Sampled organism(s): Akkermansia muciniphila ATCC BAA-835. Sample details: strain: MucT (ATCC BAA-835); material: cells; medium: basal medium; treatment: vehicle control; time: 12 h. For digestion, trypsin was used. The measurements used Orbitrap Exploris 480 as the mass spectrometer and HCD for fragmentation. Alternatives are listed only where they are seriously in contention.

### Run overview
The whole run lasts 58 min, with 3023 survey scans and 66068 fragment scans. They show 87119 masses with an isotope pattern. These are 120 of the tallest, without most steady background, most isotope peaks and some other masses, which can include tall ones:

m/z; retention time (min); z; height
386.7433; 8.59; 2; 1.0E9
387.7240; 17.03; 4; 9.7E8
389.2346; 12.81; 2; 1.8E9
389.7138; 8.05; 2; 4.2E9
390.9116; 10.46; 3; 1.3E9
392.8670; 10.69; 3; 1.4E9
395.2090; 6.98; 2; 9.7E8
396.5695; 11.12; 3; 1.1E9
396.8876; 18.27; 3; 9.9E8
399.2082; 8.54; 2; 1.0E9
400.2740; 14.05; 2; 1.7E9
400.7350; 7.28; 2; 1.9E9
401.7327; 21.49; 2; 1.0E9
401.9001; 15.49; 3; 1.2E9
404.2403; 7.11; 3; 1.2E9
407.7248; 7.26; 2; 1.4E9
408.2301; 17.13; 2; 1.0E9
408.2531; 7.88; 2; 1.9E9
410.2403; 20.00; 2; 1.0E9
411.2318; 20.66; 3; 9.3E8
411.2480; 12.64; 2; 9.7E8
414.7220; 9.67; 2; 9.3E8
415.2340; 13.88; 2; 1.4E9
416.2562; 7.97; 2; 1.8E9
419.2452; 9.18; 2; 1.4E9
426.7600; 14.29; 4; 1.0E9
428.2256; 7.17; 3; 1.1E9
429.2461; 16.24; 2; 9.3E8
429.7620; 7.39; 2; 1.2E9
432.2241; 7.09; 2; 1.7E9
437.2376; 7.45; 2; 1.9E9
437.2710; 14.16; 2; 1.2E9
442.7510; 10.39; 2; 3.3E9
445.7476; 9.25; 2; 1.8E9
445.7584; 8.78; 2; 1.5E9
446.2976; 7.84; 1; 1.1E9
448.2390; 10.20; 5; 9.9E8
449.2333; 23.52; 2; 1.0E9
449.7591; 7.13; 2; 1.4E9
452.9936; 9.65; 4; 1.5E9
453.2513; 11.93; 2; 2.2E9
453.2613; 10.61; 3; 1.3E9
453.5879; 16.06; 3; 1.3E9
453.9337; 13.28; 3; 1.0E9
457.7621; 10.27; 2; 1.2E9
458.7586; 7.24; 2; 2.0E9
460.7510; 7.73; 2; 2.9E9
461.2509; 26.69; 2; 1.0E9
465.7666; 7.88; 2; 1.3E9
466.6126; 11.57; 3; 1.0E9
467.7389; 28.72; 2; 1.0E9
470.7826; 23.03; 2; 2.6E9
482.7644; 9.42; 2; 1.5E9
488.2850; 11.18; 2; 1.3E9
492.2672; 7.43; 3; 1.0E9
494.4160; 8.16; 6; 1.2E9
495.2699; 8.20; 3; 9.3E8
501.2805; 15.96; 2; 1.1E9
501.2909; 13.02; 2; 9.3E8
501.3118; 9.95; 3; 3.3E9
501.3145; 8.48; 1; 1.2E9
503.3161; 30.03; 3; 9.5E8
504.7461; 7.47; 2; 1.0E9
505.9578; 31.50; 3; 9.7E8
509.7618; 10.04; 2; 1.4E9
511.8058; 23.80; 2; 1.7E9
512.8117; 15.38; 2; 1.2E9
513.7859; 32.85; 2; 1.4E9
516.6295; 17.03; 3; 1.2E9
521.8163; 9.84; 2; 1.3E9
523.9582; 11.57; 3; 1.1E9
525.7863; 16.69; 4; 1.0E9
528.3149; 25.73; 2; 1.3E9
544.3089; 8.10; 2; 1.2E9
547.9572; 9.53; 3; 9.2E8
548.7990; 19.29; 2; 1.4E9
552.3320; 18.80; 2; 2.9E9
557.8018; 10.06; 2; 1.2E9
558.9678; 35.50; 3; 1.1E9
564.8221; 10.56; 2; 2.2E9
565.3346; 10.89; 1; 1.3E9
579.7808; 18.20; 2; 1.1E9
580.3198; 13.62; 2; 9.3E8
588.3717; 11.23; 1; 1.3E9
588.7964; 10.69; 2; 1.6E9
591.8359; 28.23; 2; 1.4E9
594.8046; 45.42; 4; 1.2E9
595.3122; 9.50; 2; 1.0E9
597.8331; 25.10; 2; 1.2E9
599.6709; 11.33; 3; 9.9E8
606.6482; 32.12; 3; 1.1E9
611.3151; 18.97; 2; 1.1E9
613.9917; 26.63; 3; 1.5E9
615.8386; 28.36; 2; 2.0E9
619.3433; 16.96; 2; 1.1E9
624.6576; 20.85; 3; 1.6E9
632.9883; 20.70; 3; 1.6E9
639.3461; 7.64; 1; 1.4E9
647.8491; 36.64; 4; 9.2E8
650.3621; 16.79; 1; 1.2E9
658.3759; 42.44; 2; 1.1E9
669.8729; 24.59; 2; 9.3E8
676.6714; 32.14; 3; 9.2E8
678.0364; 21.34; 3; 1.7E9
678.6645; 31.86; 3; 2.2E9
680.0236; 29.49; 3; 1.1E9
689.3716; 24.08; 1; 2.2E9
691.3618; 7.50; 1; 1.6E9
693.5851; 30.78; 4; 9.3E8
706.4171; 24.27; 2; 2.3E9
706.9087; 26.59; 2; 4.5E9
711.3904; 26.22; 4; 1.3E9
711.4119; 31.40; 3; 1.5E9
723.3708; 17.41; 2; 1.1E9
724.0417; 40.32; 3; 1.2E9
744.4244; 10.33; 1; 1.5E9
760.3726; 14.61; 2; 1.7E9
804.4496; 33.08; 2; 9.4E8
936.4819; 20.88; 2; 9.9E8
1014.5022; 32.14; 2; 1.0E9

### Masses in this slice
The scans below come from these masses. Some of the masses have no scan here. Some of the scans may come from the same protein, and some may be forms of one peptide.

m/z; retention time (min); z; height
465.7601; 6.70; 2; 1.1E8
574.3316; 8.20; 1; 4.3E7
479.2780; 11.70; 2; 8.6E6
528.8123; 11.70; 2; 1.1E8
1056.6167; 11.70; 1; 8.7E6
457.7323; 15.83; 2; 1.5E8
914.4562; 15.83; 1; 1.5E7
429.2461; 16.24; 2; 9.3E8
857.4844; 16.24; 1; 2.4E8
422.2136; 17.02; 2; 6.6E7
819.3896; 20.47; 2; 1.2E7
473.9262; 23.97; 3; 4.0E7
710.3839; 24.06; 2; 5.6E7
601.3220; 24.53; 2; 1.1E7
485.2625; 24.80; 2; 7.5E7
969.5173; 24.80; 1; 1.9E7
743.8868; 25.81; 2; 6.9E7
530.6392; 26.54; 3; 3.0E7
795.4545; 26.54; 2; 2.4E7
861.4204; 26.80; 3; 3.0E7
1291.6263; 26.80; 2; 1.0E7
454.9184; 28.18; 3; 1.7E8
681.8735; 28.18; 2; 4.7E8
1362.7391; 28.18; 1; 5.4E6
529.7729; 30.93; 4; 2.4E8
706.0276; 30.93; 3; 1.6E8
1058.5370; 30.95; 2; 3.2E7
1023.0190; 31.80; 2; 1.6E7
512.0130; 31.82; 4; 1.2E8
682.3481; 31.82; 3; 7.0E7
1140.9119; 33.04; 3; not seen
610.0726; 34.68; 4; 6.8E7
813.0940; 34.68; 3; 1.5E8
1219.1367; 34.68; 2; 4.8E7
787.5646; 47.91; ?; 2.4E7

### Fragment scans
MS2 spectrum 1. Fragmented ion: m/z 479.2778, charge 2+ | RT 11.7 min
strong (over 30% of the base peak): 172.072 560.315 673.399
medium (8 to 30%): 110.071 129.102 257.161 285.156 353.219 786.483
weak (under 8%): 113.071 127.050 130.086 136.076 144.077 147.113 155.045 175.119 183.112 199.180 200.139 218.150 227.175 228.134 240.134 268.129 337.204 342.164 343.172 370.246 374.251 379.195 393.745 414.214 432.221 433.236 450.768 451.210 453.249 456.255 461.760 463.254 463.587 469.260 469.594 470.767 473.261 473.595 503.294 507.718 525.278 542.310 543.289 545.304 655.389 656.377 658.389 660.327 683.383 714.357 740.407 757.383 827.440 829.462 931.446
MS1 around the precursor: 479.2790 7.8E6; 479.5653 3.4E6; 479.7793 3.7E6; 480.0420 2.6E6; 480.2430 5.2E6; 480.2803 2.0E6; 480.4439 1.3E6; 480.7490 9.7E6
Peak annotations: [(560.32, "y5"), (673.40, "y6"), (172.07, "b2"), (285.16, "b3"), (786.48, "y7"), (129.10, "y1-H2O"), (257.16, "a3"), (155.05, "b2-NH3"), (393.75, "y7++"), (199.18, "internal LI-CO"), (503.29, "y4"), (543.29, "y5-NH3"), (470.77, "prec-NH3++"), (374.25, "y3"), (337.20, "y6++"), (147.11, "y1"), (542.31, "y5-H2O"), (656.38, "y6-NH3"), (130.09, "y1-NH3"), (200.14, "y2-H2O"), (456.26, "internal IGER"), (450.77, "y8++"), (343.17, "internal GER"), (655.39, "y6-H2O"), (268.13, "b3-NH3"), (144.08, "a2"), (218.15, "y2"), (740.41, "b7"), (227.18, "internal LI"), (228.13, "internal NL")]
Best match: GNLIGERAK (near certain)
Protein: Large ribosomal subunit protein uL18 (rplR, B2UQM6)

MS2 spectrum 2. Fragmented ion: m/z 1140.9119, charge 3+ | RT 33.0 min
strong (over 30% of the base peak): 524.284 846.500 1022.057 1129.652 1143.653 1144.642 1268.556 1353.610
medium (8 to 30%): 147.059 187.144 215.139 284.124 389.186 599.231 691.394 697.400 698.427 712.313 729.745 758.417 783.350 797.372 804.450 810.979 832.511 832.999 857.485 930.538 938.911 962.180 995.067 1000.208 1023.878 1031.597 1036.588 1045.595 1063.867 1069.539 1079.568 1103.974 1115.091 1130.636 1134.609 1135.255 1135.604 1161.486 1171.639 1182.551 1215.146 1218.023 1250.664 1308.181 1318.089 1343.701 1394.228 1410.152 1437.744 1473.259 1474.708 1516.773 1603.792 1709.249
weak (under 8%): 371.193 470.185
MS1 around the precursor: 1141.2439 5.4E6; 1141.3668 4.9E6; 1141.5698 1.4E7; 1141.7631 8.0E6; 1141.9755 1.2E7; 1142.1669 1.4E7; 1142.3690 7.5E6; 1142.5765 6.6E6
Peak annotations: [(1022.06, "y20++"), (1069.54, "y32+++"), (187.14, "a2"), (1308.18, "y26++"), (1437.74, "y29++"), (1250.66, "y25++"), (1343.70, "y27++"), (1115.09, "y22++"), (1215.15, "y24++"), (1516.77, "y31++"), (1394.23, "y28++"), (857.49, "y8"), (215.14, "b2"), (1171.64, "y23++"), (758.42, "y7"), (1079.57, "y21++"), (1603.79, "y32++"), (389.19, "b3"), (1473.26, "y30++"), (284.12, "internal ADP")]
Best match: TIC[+71.0371]SASTADASIADPSKLANCATATKVGNLIGER (toss-up)
Protein: Large ribosomal subunit protein uL18 (rplR, B2UQM6), if the peptide is right

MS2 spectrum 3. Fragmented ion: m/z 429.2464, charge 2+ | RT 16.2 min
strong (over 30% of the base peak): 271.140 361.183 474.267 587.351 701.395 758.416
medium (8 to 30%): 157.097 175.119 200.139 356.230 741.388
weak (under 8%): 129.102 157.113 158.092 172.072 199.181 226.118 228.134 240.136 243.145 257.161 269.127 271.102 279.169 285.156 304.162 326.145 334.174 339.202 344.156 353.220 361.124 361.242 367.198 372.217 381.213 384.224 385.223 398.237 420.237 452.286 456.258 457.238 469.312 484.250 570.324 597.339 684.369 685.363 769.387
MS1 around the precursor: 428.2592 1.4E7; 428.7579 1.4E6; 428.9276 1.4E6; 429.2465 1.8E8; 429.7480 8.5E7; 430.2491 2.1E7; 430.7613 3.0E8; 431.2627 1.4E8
Peak annotations: [(758.42, "y7"), (474.27, "y4"), (361.18, "y3"), (701.40, "y6"), (271.14, "b3"), (587.35, "y5"), (741.39, "y7-NH3"), (157.10, "b2"), (356.23, "a4"), (175.12, "y1"), (200.14, "internal NL-CO"), (384.22, "b4"), (129.10, "a2"), (285.16, "internal GNL"), (684.37, "y6-NH3"), (344.16, "y3-NH3"), (228.13, "internal NL"), (172.07, "internal GN"), (457.24, "y4-NH3"), (304.16, "y2"), (243.15, "a3"), (398.24, "internal GNLI"), (456.26, "y4-H2O"), (420.24, "prec-H2O++"), (570.32, "y5-NH3"), (158.09, "y1-NH3"), (367.20, "b4-NH3")]
Best match: VGNLIGER (near certain)
Protein: Large ribosomal subunit protein uL18 (rplR, B2UQM6)

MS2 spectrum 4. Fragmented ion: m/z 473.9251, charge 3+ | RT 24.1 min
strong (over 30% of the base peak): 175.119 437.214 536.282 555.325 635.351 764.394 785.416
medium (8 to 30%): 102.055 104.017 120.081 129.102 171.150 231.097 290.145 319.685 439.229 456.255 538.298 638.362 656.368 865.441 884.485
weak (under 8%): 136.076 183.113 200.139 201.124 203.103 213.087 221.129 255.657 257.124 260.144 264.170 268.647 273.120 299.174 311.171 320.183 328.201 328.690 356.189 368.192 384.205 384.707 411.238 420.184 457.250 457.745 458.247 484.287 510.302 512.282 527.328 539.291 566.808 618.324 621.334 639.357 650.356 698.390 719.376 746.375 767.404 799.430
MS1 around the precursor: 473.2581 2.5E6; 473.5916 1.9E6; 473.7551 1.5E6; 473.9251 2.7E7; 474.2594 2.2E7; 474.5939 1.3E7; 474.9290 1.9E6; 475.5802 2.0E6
Peak annotations: [(536.28, "y4"), (437.21, "y3"), (635.35, "y5"), (764.39, "y6"), (175.12, "y1"), (785.42, "b8"), (555.33, "b6"), (439.23, "b5-NH3"), (102.06, "immonium E"), (456.26, "b5"), (120.08, "immonium F"), (865.44, "y7"), (538.30, "b6-NH3"), (638.36, "b7-H2O"), (290.15, "y2"), (319.69, "b7-H2O++"), (884.49, "b9"), (231.10, "internal TE"), (656.37, "b7"), (420.18, "y3-NH3"), (273.12, "y2-NH3"), (200.14, "b2"), (203.10, "internal TE-CO"), (767.40, "b8-H2O"), (268.65, "y4++"), (183.11, "b2-NH3"), (201.12, "internal VT"), (527.33, "a6"), (328.69, "b7++"), (257.12, "internal AAN"), (213.09, "internal TE-H2O"), (384.21, "b8-H2O++"), (618.32, "y5-NH3")]
Best match: AKAANVTEVVFDR (very likely)
Protein: Large ribosomal subunit protein uL18 (rplR, B2UQM6)

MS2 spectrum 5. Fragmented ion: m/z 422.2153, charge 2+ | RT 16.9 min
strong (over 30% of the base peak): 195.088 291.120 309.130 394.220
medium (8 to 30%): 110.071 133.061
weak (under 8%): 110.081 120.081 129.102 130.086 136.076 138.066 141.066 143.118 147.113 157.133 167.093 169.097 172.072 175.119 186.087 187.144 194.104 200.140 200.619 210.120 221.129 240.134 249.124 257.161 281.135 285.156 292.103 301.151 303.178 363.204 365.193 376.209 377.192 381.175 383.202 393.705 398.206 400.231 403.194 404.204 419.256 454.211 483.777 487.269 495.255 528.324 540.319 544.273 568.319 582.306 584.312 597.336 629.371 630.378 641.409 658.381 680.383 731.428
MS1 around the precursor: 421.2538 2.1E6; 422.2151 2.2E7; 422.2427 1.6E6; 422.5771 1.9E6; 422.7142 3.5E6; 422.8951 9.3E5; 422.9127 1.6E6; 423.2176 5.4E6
Peak annotations: [(129.10, "y1-H2O"), (120.08, "immonium F"), (454.21, "y4"), (582.31, "y5"), (365.19, "y6++"), (130.09, "y1-NH3"), (147.11, "y1"), (393.71, "y7++")]
Best match: GGFKFCGK (very likely)
Protein: Large ribosomal subunit protein uL18 (rplR, B2UQM6)

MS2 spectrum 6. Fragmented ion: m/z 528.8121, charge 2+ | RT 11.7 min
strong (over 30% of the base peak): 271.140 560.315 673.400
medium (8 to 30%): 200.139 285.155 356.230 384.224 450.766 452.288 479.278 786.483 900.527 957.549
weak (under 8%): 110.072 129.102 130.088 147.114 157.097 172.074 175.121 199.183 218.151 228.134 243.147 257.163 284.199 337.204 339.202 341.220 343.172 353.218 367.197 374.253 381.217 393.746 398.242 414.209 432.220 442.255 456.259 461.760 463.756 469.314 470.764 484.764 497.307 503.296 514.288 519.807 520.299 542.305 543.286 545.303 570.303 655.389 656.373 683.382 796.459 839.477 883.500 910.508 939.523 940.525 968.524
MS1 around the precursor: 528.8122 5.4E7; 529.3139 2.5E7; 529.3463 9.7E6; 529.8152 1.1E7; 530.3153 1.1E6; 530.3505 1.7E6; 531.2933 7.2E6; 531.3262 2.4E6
Against scan 1, the neutral mass is about 99.07 Da heavier. The two peak together, so the shorter may have broken off the longer in the ion source. Shared peaks include that scan's y3, y4, y5, y6, y6++, y7, y7++ and y8++. Moved by the same mass: scan 1's b2 to 271.14 (b3 here), b3 to 384.22 (b4 here), b7 to 839.48 (b8 here).
Peak annotations: [(560.32, "y5"), (673.40, "y6"), (271.14, "b3"), (479.28, "y9++"), (786.48, "y7"), (356.23, "a4"), (384.22, "b4"), (957.55, "y9"), (450.77, "y8++"), (900.53, "y8"), (200.14, "y2-H2O"), (285.16, "internal GNL"), (157.10, "b2"), (520.30, "prec-NH3++"), (503.30, "y4"), (374.25, "y3"), (683.38, "b7"), (940.53, "y9-NH3"), (129.10, "a2"), (469.31, "a5"), (228.13, "internal NL"), (542.31, "y5-H2O"), (519.81, "prec-H2O++"), (393.75, "y7++"), (543.29, "y5-NH3"), (656.37, "y6-NH3"), (398.24, "internal GNLI"), (655.39, "y6-H2O"), (172.07, "internal GN"), (470.76, "y9-NH3++"), (497.31, "b5"), (883.50, "y8-NH3"), (442.26, "y8-NH3++"), (147.11, "y1"), (910.51, "b9"), (341.22, "internal NLI"), (456.26, "internal IGER"), (337.20, "y6++"), (243.15, "a3"), (218.15, "y2"), (343.17, "internal GER"), (839.48, "b8"), (367.20, "b4-NH3"), (284.20, "internal LIG"), (414.21, "internal GERA"), (130.09, "y1-NH3")]
Best match: VGNLIGERAK (near certain)
Protein: Large ribosomal subunit protein uL18 (rplR, B2UQM6)

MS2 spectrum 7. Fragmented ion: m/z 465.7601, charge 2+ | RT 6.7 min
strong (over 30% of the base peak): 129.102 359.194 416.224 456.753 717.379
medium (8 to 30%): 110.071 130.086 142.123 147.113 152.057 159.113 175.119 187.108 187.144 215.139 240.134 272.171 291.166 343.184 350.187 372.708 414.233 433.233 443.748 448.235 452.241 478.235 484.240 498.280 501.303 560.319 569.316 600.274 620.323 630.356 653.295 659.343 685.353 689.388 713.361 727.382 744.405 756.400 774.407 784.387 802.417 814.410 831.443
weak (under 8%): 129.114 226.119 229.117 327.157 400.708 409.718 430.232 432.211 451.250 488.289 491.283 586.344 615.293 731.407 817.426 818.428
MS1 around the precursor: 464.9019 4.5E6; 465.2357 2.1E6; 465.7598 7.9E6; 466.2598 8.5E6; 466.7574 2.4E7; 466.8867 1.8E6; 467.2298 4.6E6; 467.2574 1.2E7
Peak annotations: [(416.22, "y8++"), (456.75, "prec-H2O++"), (814.41, "y8-NH3"), (175.12, "y1"), (727.38, "y7-NH3"), (372.71, "y7++"), (831.44, "y8"), (744.41, "y7"), (159.11, "a2"), (272.17, "y2"), (756.40, "b8"), (659.34, "b7"), (569.32, "y5-NH3"), (498.28, "y4-NH3"), (187.11, "b2"), (226.12, "b3-H2O"), (129.11, "immonium R"), (586.34, "y5")]
Best match: VSGTASRPR (near certain)
Protein: Large ribosomal subunit protein uL18 (rplR, B2UQM6)

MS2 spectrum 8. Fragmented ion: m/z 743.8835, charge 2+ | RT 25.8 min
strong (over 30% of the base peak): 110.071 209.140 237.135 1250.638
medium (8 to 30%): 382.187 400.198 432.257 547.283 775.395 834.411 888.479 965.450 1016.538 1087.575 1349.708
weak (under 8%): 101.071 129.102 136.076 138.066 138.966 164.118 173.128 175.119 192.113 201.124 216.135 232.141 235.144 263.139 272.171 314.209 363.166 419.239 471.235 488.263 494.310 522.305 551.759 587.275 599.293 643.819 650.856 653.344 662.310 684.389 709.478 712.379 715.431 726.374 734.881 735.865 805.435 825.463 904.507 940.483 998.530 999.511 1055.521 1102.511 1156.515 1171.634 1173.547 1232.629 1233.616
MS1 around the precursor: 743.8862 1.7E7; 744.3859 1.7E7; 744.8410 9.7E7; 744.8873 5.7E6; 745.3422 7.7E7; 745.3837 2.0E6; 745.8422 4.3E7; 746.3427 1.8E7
Peak annotations: [(1250.64, "y11"), (209.14, "a2"), (237.14, "b2"), (110.07, "immonium H"), (1087.58, "y10"), (382.19, "b3-H2O"), (775.40, "y7"), (1349.71, "y12"), (888.48, "y8"), (1016.54, "y9"), (547.28, "y5"), (432.26, "y4"), (400.20, "b3"), (599.29, "b5"), (471.24, "b4"), (662.31, "y6"), (712.38, "b6"), (734.88, "prec-H2O++"), (999.51, "y9-NH3"), (175.12, "y1"), (201.12, "internal TV"), (1233.62, "y11-NH3"), (173.13, "internal TV-CO"), (136.08, "immonium Y"), (998.53, "y9-H2O"), (1055.52, "b9"), (825.46, "b7"), (940.48, "b8"), (232.14, "y2"), (263.14, "internal VY"), (101.07, "immonium Q"), (1232.63, "y11-H2O"), (363.17, "internal YAQ"), (235.14, "internal VY-CO")]
Best match: HVYAQIIDDTVGR (very likely)
Protein: Large ribosomal subunit protein uL18 (rplR, B2UQM6)

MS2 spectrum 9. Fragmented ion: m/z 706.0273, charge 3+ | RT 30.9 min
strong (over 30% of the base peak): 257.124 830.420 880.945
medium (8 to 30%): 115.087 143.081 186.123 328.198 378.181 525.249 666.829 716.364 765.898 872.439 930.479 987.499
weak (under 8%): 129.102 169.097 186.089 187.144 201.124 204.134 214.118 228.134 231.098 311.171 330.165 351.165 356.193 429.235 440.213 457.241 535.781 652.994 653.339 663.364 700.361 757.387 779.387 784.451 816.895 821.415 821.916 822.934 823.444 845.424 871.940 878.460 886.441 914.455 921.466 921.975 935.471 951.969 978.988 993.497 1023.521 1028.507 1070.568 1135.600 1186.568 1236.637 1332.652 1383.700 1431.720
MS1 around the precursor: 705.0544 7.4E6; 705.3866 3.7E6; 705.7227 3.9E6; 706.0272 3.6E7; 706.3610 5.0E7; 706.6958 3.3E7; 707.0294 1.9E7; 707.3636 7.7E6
Peak annotations: [(880.95, "y15++"), (257.12, "b3"), (830.42, "y14++"), (765.90, "y13++"), (930.48, "y16++"), (186.12, "y2-H2O"), (987.50, "y17++"), (115.09, "a2"), (143.08, "b2"), (716.36, "y12++"), (378.18, "y3"), (328.20, "a4"), (666.83, "y11++"), (525.25, "y4"), (872.44, "y15-H2O++ M+1"), (356.19, "b4"), (978.99, "y17-NH3++"), (871.94, "y15-H2O++"), (231.10, "internal TE"), (214.12, "internal NV"), (330.17, "internal VTE"), (186.09, "internal AN"), (821.92, "y14-H2O++ M+1"), (535.78, "y9++"), (821.42, "y14-H2O++"), (653.34, "y5"), (1028.51, "b10-H2O"), (1332.65, "y11"), (129.10, "y1-H2O"), (204.13, "y2"), (921.98, "y16-H2O++ M+1"), (429.24, "internal VTEV"), (440.21, "b5-NH3"), (1431.72, "y12"), (457.24, "b5"), (914.46, "y8"), (201.12, "internal VT"), (757.39, "y13-NH3++"), (921.47, "y16-H2O++")]
Best match: AANVTEVVFDRGGFKFC[+71.0371]GK (very likely)
Protein: Large ribosomal subunit protein uL18 (rplR, B2UQM6)

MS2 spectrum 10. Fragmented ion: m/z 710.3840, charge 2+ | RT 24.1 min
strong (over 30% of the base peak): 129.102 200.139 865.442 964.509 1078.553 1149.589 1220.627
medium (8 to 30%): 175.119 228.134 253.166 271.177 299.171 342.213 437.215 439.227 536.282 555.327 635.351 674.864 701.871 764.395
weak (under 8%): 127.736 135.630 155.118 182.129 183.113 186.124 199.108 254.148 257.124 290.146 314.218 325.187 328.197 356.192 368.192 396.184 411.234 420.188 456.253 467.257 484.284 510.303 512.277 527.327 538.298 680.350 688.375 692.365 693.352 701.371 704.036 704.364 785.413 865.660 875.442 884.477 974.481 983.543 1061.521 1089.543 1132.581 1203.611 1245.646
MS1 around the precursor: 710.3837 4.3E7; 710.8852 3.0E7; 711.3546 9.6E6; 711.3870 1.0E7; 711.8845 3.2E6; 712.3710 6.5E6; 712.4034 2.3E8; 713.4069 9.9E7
The same neutral mass as scan 4, at another charge and at about the same time. Shared peaks include scan 4's b9, y1, y2, y3, y4, y5, y6 and y7.
Peak annotations: [(1220.63, "y11"), (865.44, "y7"), (1078.55, "y9"), (1149.59, "y10"), (964.51, "y8"), (200.14, "b2"), (175.12, "y1"), (764.40, "y6"), (674.86, "y12++"), (635.35, "y5"), (271.18, "b3"), (536.28, "y4"), (439.23, "b5-NH3"), (555.33, "b6"), (437.22, "y3"), (342.21, "b4"), (253.17, "b3-H2O"), (701.87, "prec-NH3++"), (456.25, "b5"), (356.19, "internal AANV"), (538.30, "b6-NH3"), (257.12, "internal AAN"), (183.11, "b2-NH3"), (1203.61, "y11-NH3"), (527.33, "a6"), (884.48, "b9"), (1061.52, "y9-NH3"), (1245.65, "b12"), (254.15, "b3-NH3"), (290.15, "y2"), (325.19, "b4-NH3"), (182.13, "b2-H2O"), (785.41, "b8"), (983.54, "b10"), (314.22, "a4"), (420.19, "y3-NH3")]
Best match: AKAANVTEVVFDR (near certain)
Protein: Large ribosomal subunit protein uL18 (rplR, B2UQM6)

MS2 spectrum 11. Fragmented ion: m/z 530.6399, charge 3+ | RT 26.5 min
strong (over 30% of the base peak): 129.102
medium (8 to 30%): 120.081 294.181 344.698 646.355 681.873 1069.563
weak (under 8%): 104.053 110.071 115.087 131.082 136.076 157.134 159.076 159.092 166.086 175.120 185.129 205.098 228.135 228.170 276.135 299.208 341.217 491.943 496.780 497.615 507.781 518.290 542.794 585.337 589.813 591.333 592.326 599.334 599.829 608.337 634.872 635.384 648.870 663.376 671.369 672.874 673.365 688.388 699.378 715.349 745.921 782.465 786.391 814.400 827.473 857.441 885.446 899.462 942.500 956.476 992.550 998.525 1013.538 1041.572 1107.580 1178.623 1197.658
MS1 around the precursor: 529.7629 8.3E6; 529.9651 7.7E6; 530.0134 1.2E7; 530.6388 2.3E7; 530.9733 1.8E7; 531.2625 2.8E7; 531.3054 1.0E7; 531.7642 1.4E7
Peak annotations: [(681.87, "y13++"), (294.18, "y2"), (120.08, "immonium F"), (646.36, "y12++"), (497.62, "y14+++"), (228.17, "b2"), (166.09, "y1"), (589.81, "y11++"), (745.92, "y14++"), (1178.62, "y11"), (299.21, "b3"), (592.33, "b12++"), (672.87, "y13-H2O++"), (1107.58, "y10"), (673.37, "y13-NH3++"), (496.78, "y9++"), (648.87, "b13++"), (992.55, "y9")]
Best match: VKALADAARETGLKF (near certain)
Protein: Large ribosomal subunit protein uL18 (rplR, B2UQM6)

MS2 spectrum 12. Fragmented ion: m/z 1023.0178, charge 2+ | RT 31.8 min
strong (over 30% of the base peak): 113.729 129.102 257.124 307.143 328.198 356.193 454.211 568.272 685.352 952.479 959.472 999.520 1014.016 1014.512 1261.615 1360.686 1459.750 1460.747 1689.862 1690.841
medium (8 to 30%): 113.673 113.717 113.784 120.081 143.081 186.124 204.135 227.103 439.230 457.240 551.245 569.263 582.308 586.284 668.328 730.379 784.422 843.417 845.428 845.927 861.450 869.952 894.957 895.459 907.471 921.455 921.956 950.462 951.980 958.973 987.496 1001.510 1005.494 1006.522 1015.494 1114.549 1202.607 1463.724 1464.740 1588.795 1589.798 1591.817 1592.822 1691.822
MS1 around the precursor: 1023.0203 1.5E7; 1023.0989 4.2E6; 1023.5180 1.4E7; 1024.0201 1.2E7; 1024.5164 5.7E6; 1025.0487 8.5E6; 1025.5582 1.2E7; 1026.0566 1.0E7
Against scan 9, this peptide measures about 71.04 Da lighter. The peaks in common include scan 9's b2, b3, b4, b5 and y2. Shifted by that mass: scan 9's y3 to 307.14, y4 to 454.21, y5 to 582.31, y8 to 843.42, y11 to 1261.62.
Peak annotations: [(1014.51, "prec-NH3++"), (257.12, "b3"), (454.21, "y4"), (1360.69, "y12"), (1261.62, "y11"), (328.20, "a4"), (1014.02, "prec-H2O++"), (999.52, "y9"), (356.19, "b4"), (307.14, "y3"), (952.48, "y17++ M+1"), (685.35, "b7"), (1460.75, "y13 M+1"), (1459.75, "y13"), (568.27, "b6-H2O"), (129.10, "y1-H2O"), (586.28, "b6"), (845.93, "y15++ M+1"), (869.95, "b16++"), (921.96, "b17++ M+1"), (951.98, "y17++"), (457.24, "b5"), (1592.82, "b15 M+1"), (1589.80, "y14 M+1"), (1588.80, "y14"), (582.31, "y5"), (845.43, "y15++"), (921.46, "b17++"), (1114.55, "y10"), (1591.82, "b15"), (668.33, "b7-NH3"), (895.46, "y16++ M+1"), (186.12, "y2-H2O"), (439.23, "b5-H2O"), (784.42, "b8"), (143.08, "b2"), (204.14, "y2"), (730.38, "y13++"), (894.96, "y16++"), (843.42, "y8"), (1463.72, "b14"), (1202.61, "b11"), (120.08, "immonium F"), (987.50, "y18++")]
Best match: AANVTEVVFDRGGFKFCGK (near certain)
Protein: Large ribosomal subunit protein uL18 (rplR, B2UQM6)

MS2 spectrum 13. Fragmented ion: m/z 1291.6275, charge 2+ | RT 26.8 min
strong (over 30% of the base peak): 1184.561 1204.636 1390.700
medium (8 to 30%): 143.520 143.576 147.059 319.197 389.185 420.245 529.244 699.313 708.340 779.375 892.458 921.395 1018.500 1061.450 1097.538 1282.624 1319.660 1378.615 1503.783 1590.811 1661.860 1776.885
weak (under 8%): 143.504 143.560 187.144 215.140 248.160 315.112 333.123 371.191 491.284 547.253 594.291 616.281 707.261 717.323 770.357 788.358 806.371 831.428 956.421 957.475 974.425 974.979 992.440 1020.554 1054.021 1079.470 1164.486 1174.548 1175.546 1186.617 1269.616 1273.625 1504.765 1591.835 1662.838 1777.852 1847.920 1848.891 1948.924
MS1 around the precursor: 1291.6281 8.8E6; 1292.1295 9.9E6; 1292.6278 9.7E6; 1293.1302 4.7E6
Peak annotations: [(1204.64, "y12"), (1184.56, "y24++"), (1390.70, "y14"), (1282.62, "prec-H2O++"), (1319.66, "y13"), (1590.81, "y16"), (779.38, "y8"), (1661.86, "y17"), (921.40, "b9"), (708.34, "y7"), (1503.78, "y15"), (420.25, "y4"), (1018.50, "y21++"), (892.46, "y9"), (1097.54, "y23++"), (1378.62, "b14"), (529.24, "b5-H2O"), (1776.89, "y18"), (389.19, "b3"), (319.20, "y3"), (1061.45, "b11-H2O"), (594.29, "y6"), (992.44, "b10"), (1847.92, "y19"), (974.43, "b10-H2O"), (788.36, "b8-H2O"), (1054.02, "y22++"), (187.14, "a2"), (1175.55, "y24-H2O++"), (974.98, "y20++"), (717.32, "b7-H2O"), (315.11, "internal C[+71.0371]SA-H2O"), (248.16, "y2"), (1174.55, "b12-H2O"), (547.25, "b5"), (491.28, "y5"), (831.43, "y17++"), (333.12, "internal C[+71.0371]SA"), (616.28, "b6-H2O"), (215.14, "b2"), (1079.47, "b11"), (1186.62, "y12-H2O"), (806.37, "b8"), (1020.55, "y10")]
Best match: TIC[+71.0371]SASTADASIADPSKLANCATATK (very likely)
Protein: Large ribosomal subunit protein uL18 (rplR, B2UQM6)

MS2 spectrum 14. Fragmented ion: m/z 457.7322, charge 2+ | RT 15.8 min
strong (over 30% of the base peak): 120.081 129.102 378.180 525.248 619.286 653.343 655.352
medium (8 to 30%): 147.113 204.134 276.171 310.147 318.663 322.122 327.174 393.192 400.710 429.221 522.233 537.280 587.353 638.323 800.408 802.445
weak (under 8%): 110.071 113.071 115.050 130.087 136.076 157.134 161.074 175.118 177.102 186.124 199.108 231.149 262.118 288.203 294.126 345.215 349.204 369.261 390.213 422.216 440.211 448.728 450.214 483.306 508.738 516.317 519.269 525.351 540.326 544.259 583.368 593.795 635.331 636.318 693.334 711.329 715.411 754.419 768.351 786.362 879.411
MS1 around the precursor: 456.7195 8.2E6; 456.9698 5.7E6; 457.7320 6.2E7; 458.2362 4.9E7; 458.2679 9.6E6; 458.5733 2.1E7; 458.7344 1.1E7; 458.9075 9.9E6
Against scan 5, the neutral mass is about 71.03 Da heavier. Shared peaks include that scan's y1. Shifted by that mass, divided by the ion's charge: that scan's y4 to 525.25, y5 to 653.34, y6++ to 400.71, y7++ to 429.22.
Peak annotations: [(129.10, "y1-H2O"), (525.25, "y4"), (120.08, "immonium F"), (653.34, "y5"), (378.18, "y3"), (400.71, "y6++"), (429.22, "y7++"), (204.13, "y2"), (327.17, "y5++"), (800.41, "y6"), (147.11, "y1"), (318.66, "y5-NH3++"), (276.17, "internal FK"), (322.12, "internal FC[+71.0371]"), (537.28, "b5"), (115.05, "b2"), (130.09, "y1-NH3"), (711.33, "b6"), (519.27, "b5-H2O"), (768.35, "b7"), (294.13, "internal FC[+71.0371]-CO"), (186.12, "y2-H2O"), (262.12, "b3"), (390.21, "b4"), (636.32, "y5-NH3"), (450.21, "internal KFC[+71.0371]"), (448.73, "prec-H2O++")]
Best match: GGFKFC[+71.0371]GK (very likely)
Protein: Large ribosomal subunit protein uL18 (rplR, B2UQM6)

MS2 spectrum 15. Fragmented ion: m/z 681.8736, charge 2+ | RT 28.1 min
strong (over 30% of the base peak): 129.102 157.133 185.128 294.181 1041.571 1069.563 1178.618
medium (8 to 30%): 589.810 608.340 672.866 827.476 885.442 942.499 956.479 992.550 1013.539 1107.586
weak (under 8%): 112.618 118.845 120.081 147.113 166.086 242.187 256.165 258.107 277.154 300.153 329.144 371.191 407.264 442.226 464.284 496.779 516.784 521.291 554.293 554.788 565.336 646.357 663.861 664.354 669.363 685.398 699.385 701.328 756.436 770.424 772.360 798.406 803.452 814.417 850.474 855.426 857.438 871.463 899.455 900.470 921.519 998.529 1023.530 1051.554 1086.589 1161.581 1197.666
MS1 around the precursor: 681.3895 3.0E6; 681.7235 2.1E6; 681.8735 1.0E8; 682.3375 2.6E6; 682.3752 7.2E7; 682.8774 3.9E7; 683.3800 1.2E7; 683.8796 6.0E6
Compared with scan 11, this peptide measures about 227.17 Da lighter. Shared peaks include that scan's y1, y2, y9, y9++, y10, y11, y11++ and y12++.
Peak annotations: [(1069.56, "b11"), (157.13, "a2"), (1041.57, "a11"), (1178.62, "y11"), (185.13, "b2"), (294.18, "y2"), (956.48, "b10"), (1107.59, "y10"), (672.87, "prec-H2O++"), (992.55, "y9"), (589.81, "y11++"), (899.46, "b9"), (496.78, "y9++"), (798.41, "b8"), (921.52, "y8"), (277.15, "y2-NH3"), (256.17, "b3"), (646.36, "y12++"), (371.19, "b4"), (554.29, "y10++"), (565.34, "y5"), (1197.67, "b12"), (669.36, "b7"), (120.08, "immonium F"), (242.19, "internal LK"), (1051.55, "b11-H2O"), (850.47, "y7"), (464.28, "y4"), (1161.58, "y11-NH3"), (871.46, "a9"), (166.09, "y1"), (407.26, "y3"), (300.15, "internal LAD"), (329.14, "internal ADAA"), (258.11, "internal ADA"), (442.23, "b5")]
Best match: ALADAARETGLKF (near certain)
Protein: Large ribosomal subunit protein uL18 (rplR, B2UQM6)

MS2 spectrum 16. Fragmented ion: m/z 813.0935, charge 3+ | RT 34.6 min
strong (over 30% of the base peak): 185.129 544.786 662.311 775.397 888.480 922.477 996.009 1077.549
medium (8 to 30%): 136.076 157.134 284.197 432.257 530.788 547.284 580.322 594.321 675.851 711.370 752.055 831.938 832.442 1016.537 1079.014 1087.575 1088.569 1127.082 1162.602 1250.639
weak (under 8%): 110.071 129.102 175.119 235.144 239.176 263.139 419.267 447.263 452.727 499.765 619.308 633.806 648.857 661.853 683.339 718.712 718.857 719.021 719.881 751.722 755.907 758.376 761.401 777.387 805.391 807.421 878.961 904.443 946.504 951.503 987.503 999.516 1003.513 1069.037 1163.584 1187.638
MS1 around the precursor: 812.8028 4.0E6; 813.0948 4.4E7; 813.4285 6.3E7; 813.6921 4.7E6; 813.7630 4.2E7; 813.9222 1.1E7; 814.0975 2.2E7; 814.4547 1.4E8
Against scan 8, the neutral mass is about 950.51 Da heavier. The peaks in common include scan 8's y4, y5, y6, y7, y8, y9, y10 and y11. Moved by the same mass: scan 8's b2 to 1187.64 (b10 here).
Peak annotations: [(775.40, "y7"), (1077.55, "y18++"), (996.01, "y17++"), (185.13, "b2"), (544.79, "b9++"), (888.48, "y8"), (922.48, "y16++"), (662.31, "y6"), (1250.64, "y11"), (1127.08, "y19++"), (1088.57, "b9"), (1087.58, "y10"), (547.28, "y5"), (284.20, "b3"), (432.26, "y4"), (711.37, "b12++"), (675.85, "b11++"), (1016.54, "y9"), (157.13, "a2"), (752.06, "y19+++ M+1"), (832.44, "b14++ M+1"), (136.08, "immonium Y"), (831.94, "b14++"), (1162.60, "y20++"), (999.52, "y9-NH3"), (951.50, "b8"), (1069.04, "y18-NH3++"), (751.72, "y19+++"), (1187.64, "b10"), (110.07, "immonium H"), (987.50, "y17-NH3++"), (878.96, "y15++"), (235.14, "internal VY-CO"), (175.12, "y1"), (419.27, "a4"), (807.42, "prec-NH3+++"), (777.39, "b7-H2O"), (263.14, "internal VY"), (447.26, "b4"), (758.38, "y7-NH3"), (499.77, "y9-H2O++"), (1003.51, "b17++")]
Best match: LAVYFSNRHVYAQIIDDTVGR (near certain)
Protein: Large ribosomal subunit protein uL18 (rplR, B2UQM6)

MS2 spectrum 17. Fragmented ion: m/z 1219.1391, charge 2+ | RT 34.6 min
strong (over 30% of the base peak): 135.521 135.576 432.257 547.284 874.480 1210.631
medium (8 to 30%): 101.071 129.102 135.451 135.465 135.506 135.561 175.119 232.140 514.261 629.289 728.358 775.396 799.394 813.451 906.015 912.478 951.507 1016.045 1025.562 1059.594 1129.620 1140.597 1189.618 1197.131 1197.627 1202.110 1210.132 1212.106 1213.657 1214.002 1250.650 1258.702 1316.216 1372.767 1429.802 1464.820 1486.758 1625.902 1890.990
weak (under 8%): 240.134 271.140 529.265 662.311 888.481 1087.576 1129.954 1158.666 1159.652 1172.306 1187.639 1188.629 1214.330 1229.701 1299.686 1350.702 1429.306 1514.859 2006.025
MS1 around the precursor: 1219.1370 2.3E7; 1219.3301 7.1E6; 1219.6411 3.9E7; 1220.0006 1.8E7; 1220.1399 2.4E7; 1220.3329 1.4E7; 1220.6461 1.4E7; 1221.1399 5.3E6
Same neutral mass as scan 16, at another charge and at about the same time. The peaks in common include that scan's y1, y4, y5, y6, y7, y8, y10 and y11.
Peak annotations: [(547.28, "y5"), (1210.63, "prec-NH3++"), (432.26, "y4"), (1210.13, "prec-H2O++"), (175.12, "y1"), (1890.99, "b16"), (232.14, "y2"), (101.07, "immonium Q"), (951.51, "b8"), (1250.65, "y11"), (775.40, "y7"), (1486.76, "y13"), (2006.03, "b17"), (662.31, "y6"), (1087.58, "y10"), (888.48, "y8"), (1187.64, "b10"), (1350.70, "b11")]
Best match: LAVYFSNRHVYAQIIDDTVGR (near certain)
Protein: Large ribosomal subunit protein uL18 (rplR, B2UQM6)
Apparently also in the isolation window: AAQKDDVAIIDFKTTLDGKPVAEAVGKPVGFLEGR, charge 3, m/z 1219.33; its peaks: b3 271.14, b5 514.26, b6 629.29, b7 728.36, b8 799.39, y8 874.48, b9 912.48, b10 1025.56, y10 1059.59, b11 1140.60, y11 1158.67, y12 1229.70, y16 1625.90

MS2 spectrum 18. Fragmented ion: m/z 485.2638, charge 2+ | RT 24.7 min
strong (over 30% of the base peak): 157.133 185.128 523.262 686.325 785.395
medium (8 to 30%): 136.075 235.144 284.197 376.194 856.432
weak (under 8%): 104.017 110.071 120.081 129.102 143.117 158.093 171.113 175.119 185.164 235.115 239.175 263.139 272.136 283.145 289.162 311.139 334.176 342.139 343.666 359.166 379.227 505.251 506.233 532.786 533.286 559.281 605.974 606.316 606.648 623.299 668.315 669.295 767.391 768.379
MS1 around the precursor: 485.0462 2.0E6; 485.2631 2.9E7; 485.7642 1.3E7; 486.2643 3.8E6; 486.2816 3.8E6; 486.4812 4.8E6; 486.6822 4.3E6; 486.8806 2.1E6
Compared with scan 16, the neutral mass is about 1467.75 Da lighter. The peaks in common include scan 16's b2, b3 and y1.
Peak annotations: [(686.33, "y5"), (785.40, "y6"), (523.26, "y4"), (185.13, "b2"), (157.13, "a2"), (856.43, "y7"), (376.19, "y3"), (235.14, "internal VY-CO"), (136.08, "immonium Y"), (284.20, "b3"), (175.12, "y1"), (263.14, "internal VY"), (143.12, "internal AV-CO"), (359.17, "y3-NH3"), (669.30, "y5-NH3"), (506.23, "y4-NH3"), (343.67, "y5++"), (283.15, "internal YF-CO"), (120.08, "immonium F"), (289.16, "y2"), (171.11, "internal AV"), (668.32, "y5-H2O"), (272.14, "y2-NH3"), (505.25, "y4-H2O"), (311.14, "internal YF"), (334.18, "internal AVY"), (158.09, "y1-NH3")]
Best match: LAVYFSNR (near certain)
Protein: Large ribosomal subunit protein uL18 (rplR, B2UQM6)

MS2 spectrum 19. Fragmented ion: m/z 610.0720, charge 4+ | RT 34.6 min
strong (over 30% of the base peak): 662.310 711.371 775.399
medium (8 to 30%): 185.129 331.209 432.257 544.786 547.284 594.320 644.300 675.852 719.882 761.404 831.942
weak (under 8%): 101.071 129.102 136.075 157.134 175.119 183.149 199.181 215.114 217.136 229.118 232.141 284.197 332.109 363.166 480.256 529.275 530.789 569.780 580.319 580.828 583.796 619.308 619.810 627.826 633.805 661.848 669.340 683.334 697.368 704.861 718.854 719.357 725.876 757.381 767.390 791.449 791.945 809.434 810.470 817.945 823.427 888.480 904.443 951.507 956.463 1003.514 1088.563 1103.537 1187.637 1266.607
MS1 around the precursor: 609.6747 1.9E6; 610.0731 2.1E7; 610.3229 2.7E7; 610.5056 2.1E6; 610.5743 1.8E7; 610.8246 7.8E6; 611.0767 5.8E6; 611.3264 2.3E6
The same neutral mass as scan 16, at another charge and at about the same time. The peaks in common include that scan's b14++, b17++, y1, y4, y5, y6, y7 and y8.
Peak annotations: [(775.40, "y7"), (662.31, "y6"), (711.37, "b12++"), (547.28, "y5"), (432.26, "y4"), (675.85, "b11++"), (831.94, "b14++"), (544.79, "b9++"), (331.21, "y3"), (644.30, "y6-H2O"), (185.13, "b2"), (232.14, "y2"), (157.13, "a2"), (1187.64, "b10"), (101.07, "immonium Q"), (1088.56, "b9"), (175.12, "y1"), (757.38, "y7-H2O"), (284.20, "b3"), (669.34, "b17+++"), (363.17, "internal YAQ"), (332.11, "internal DDT"), (888.48, "y8"), (529.28, "y5-H2O"), (229.12, "internal ID"), (823.43, "b14-NH3++"), (136.08, "immonium Y"), (951.51, "b8"), (215.11, "y2-NH3"), (1003.51, "b17++")]
Best match: LAVYFSNRHVYAQIIDDTVGR (near certain)
Protein: Large ribosomal subunit protein uL18 (rplR, B2UQM6)

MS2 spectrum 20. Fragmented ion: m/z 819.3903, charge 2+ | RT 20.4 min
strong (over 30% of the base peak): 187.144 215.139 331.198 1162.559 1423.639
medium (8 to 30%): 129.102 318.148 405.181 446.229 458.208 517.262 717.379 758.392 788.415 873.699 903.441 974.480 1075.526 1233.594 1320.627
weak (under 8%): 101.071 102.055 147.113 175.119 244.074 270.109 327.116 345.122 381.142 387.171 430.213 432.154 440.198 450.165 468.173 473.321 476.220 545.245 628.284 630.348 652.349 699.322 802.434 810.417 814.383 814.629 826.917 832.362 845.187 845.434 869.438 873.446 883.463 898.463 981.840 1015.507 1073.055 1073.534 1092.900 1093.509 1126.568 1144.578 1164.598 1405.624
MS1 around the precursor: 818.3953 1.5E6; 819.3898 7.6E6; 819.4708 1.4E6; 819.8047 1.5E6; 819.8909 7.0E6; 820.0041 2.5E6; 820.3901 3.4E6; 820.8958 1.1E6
Against scan 13, the neutral mass is about 944.47 Da lighter. The peaks in common include that scan's b2. Shifted by that mass: scan 13's y14 to 446.23 (y4 here), y17 to 717.38 (y7 here), y19 to 903.44 (y9 here).
Peak annotations: [(187.14, "a2"), (1162.56, "y12"), (1423.64, "y15"), (331.20, "y3"), (215.14, "b2"), (974.48, "y10"), (903.44, "y9"), (1075.53, "y11"), (788.42, "y8"), (517.26, "y5"), (318.15, "b3"), (1320.63, "y14"), (446.23, "y4"), (717.38, "y7"), (1233.59, "y13"), (458.21, "b5-H2O"), (129.10, "y1-H2O"), (405.18, "b4"), (630.35, "y6"), (387.17, "b4-H2O"), (476.22, "b5"), (1405.62, "y15-H2O"), (147.11, "y1"), (545.25, "b6-H2O")]
Best match: TICSASTADASIADPSK (near certain)
Protein: Large ribosomal subunit protein uL18 (rplR, B2UQM6)

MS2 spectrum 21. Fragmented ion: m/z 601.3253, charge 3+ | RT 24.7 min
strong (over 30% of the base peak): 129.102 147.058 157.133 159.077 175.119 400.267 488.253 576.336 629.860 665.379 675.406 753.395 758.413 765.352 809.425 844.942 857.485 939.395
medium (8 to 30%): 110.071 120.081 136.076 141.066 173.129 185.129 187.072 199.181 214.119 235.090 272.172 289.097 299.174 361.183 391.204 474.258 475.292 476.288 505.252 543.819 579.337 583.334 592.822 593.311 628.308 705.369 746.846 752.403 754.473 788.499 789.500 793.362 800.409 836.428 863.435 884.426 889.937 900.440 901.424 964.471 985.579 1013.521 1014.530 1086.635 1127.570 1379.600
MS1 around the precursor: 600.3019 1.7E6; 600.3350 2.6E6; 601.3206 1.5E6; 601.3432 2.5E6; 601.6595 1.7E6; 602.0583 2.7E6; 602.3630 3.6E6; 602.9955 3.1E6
Relative to scan 3, this peptide measures about 944.48 Da heavier. The peaks in common include that scan's y1, y3 and y7.
Peak annotations: [(758.41, "y7"), (857.49, "y8"), (629.86, "y12++"), (665.38, "y13++"), (175.12, "y1"), (157.13, "a2"), (809.43, "y15++"), (844.94, "y16++"), (752.40, "y14++"), (185.13, "b2"), (1086.64, "y10"), (579.34, "y11++"), (361.18, "y3"), (299.17, "b3"), (985.58, "y9"), (543.82, "y10++"), (836.43, "y16-NH3++")]
Best match: LANC[+71.0371]ATATKVGNLIGER (very likely)
Protein: Large ribosomal subunit protein uL18 (rplR, B2UQM6)

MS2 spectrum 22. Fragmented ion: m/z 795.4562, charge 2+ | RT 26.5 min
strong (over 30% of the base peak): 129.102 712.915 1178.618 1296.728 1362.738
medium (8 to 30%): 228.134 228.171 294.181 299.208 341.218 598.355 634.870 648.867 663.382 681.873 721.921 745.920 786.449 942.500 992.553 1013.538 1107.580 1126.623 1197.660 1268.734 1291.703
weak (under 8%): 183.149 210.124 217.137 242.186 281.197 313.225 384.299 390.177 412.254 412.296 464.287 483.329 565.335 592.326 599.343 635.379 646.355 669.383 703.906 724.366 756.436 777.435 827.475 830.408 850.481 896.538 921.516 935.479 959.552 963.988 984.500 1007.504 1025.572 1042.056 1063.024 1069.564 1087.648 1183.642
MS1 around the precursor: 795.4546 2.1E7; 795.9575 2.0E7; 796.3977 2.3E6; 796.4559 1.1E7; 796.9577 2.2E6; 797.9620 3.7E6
The same neutral mass as scan 11, at another charge and at about the same time. Recurring here: scan 11's b13++, y2, y9, y10, y11, y12++, y13++ and y14++.
Peak annotations: [(712.92, "b14++"), (1362.74, "y13"), (1178.62, "y11"), (1296.73, "b13"), (294.18, "y2"), (1107.58, "y10"), (681.87, "y13++"), (1291.70, "y12"), (992.55, "y9"), (745.92, "y14++"), (228.17, "b2"), (786.45, "prec-H2O++"), (1126.62, "b11"), (648.87, "b13++"), (299.21, "b3"), (598.36, "b6"), (1268.73, "a13"), (921.52, "y8"), (1183.64, "b12"), (483.33, "b5"), (1025.57, "b10"), (592.33, "b12++"), (464.29, "y4"), (281.20, "b3-H2O"), (565.34, "y5"), (646.36, "y12++"), (850.48, "y7"), (313.23, "internal KAL"), (412.30, "b4"), (703.91, "b14-H2O++"), (242.19, "internal LK"), (384.30, "a4"), (896.54, "b9")]
Best match: VKALADAARETGLKF (near certain)
Protein: Large ribosomal subunit protein uL18 (rplR, B2UQM6)

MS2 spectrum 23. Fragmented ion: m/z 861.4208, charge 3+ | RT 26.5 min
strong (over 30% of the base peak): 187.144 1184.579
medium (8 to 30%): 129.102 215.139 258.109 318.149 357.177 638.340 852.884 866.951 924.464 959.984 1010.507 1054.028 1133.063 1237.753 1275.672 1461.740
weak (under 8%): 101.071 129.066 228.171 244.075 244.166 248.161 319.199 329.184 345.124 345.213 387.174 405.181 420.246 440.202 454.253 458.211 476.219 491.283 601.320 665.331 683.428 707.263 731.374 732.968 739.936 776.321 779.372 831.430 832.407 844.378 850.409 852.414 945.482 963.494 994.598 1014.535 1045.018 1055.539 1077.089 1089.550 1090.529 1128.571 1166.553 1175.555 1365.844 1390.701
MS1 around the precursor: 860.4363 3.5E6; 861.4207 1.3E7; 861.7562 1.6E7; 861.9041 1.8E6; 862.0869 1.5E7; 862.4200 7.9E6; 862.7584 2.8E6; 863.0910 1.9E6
Same neutral mass as scan 13, at another charge and at about the same time. A modification may sit on another residue here, which would move the fragments between the two sites. The peaks in common include that scan's b2, y2, y3, y4 and y5.
Peak annotations: [(187.14, "a2"), (215.14, "b2"), (1054.03, "y21++"), (1275.67, "y12"), (1010.51, "y20++"), (258.11, "internal ADA"), (959.98, "y19++"), (1133.06, "y23++"), (129.10, "y1-H2O"), (924.46, "y18++"), (318.15, "b3"), (866.95, "y17++"), (638.34, "y12++"), (1461.74, "y14"), (1089.55, "y22++"), (1390.70, "y13"), (458.21, "b5-H2O"), (831.43, "y16++"), (1175.56, "y24-H2O++"), (850.41, "y8"), (248.16, "y2"), (963.49, "y9"), (420.25, "y4"), (779.37, "y7"), (405.18, "b4"), (319.20, "y3"), (387.17, "b4-H2O"), (1045.02, "y21-H2O++"), (476.22, "b5"), (491.28, "y5"), (731.37, "y14++"), (665.33, "y6"), (832.41, "y8-H2O"), (945.48, "y9-H2O")]
Best match: TICSASTADASIADPSKLANC[+71.0371]ATATK (very likely)
Protein: Large ribosomal subunit protein uL18 (rplR, B2UQM6)

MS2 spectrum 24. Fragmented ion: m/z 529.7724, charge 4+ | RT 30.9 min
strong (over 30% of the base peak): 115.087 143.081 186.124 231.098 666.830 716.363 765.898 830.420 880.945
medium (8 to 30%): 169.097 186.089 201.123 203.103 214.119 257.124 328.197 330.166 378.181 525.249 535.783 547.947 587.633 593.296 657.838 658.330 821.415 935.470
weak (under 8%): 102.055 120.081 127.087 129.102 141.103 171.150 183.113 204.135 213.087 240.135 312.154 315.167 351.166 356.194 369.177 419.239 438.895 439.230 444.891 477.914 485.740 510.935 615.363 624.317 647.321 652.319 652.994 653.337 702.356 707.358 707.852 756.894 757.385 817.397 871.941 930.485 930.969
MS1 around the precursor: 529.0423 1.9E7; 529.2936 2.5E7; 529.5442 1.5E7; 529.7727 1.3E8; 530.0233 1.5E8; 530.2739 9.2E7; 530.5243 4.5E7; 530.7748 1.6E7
The same neutral mass as scan 9, in a different charge state and at about the same time. Recurring here: scan 9's y4, y9++, y11++, y12++, y13++, y14++, y15++ and y16++.
Peak annotations: [(880.95, "y15++"), (716.36, "y12++"), (765.90, "y13++"), (115.09, "a2"), (186.12, "y2-H2O"), (666.83, "y11++"), (830.42, "y14++"), (143.08, "b2"), (231.10, "internal TE"), (257.12, "b3"), (203.10, "internal TE-CO"), (186.09, "internal AN"), (378.18, "y3"), (214.12, "internal NV"), (587.63, "y15+++"), (525.25, "y4"), (535.78, "y9++"), (330.17, "internal VTE"), (201.12, "internal VT"), (593.30, "y10++"), (821.42, "y14-H2O++"), (328.20, "a4"), (871.94, "y15-H2O++"), (757.39, "y13-NH3++"), (312.15, "internal VTE-H2O"), (930.49, "y16++"), (707.85, "y12-NH3++"), (444.89, "y11+++"), (510.94, "y13+++"), (204.14, "y2"), (439.23, "b5-H2O"), (129.10, "y1-H2O"), (477.91, "y12+++"), (756.89, "y13-H2O++"), (183.11, "internal VT-H2O"), (707.36, "y12-H2O++"), (315.17, "internal NVT"), (120.08, "immonium F"), (356.19, "b4"), (213.09, "internal TE-H2O"), (102.06, "immonium E")]
Best match: AANVTEVVFDRGGFKFC[+71.0371]GK (very likely)
Protein: Large ribosomal subunit protein uL18 (rplR, B2UQM6)

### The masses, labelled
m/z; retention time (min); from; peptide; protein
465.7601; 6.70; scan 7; VSGTASRPR; rplR
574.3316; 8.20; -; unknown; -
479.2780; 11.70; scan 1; GNLIGERAK; rplR
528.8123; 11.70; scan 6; VGNLIGERAK; rplR
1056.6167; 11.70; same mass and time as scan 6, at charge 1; VGNLIGERAK; rplR
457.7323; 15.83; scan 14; GGFKFC[+71.0371]GK; rplR
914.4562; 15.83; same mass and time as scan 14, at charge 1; GGFKFC[+71.0371]GK; rplR
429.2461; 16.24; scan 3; VGNLIGER; rplR
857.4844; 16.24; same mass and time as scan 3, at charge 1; VGNLIGER; rplR
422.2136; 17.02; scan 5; GGFKFCGK; rplR
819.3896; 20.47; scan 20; TICSASTADASIADPSK; rplR
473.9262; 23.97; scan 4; AKAANVTEVVFDR; rplR
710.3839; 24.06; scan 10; AKAANVTEVVFDR; rplR
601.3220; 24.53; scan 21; LANC[+71.0371]ATATKVGNLIGER; rplR
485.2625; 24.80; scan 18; LAVYFSNR; rplR
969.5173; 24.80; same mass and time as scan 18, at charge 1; LAVYFSNR; rplR
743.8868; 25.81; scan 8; HVYAQIIDDTVGR; rplR
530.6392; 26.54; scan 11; VKALADAARETGLKF; rplR
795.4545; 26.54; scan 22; VKALADAARETGLKF; rplR
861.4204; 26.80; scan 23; TICSASTADASIADPSKLANC[+71.0371]ATATK; rplR
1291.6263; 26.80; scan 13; TIC[+71.0371]SASTADASIADPSKLANCATATK; rplR
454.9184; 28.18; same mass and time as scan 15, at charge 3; ALADAARETGLKF; rplR
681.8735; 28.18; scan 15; ALADAARETGLKF; rplR
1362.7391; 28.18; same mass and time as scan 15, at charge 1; ALADAARETGLKF; rplR
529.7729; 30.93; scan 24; AANVTEVVFDRGGFKFC[+71.0371]GK; rplR
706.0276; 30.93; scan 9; AANVTEVVFDRGGFKFC[+71.0371]GK; rplR
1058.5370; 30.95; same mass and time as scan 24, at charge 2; AANVTEVVFDRGGFKFC[+71.0371]GK; rplR
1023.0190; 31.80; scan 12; AANVTEVVFDRGGFKFCGK; rplR
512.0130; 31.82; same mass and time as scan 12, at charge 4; AANVTEVVFDRGGFKFCGK; rplR
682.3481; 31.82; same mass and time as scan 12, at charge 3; AANVTEVVFDRGGFKFCGK; rplR
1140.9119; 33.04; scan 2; TIC[+71.0371]SASTADASIADPSKLANCATATKVGNLIGER (only a guess); rplR, if the peptide is right
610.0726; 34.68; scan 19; LAVYFSNRHVYAQIIDDTVGR; rplR
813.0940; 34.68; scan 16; LAVYFSNRHVYAQIIDDTVGR; rplR
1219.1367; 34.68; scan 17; LAVYFSNRHVYAQIIDDTVGR; rplR
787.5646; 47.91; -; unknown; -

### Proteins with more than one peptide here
- Scans 1, 3, 4, 5, 6, 7, 8, 9, 10, 11, 12, 13, 14, 15, 16, 17, 18, 19, 20, 21, 22, 23 and 24: 15 peptides of Large ribosomal subunit protein uL18 (rplR, B2UQM6). These scans cover residues 21-120 of its 120 residues. Scan 2 may belong here too.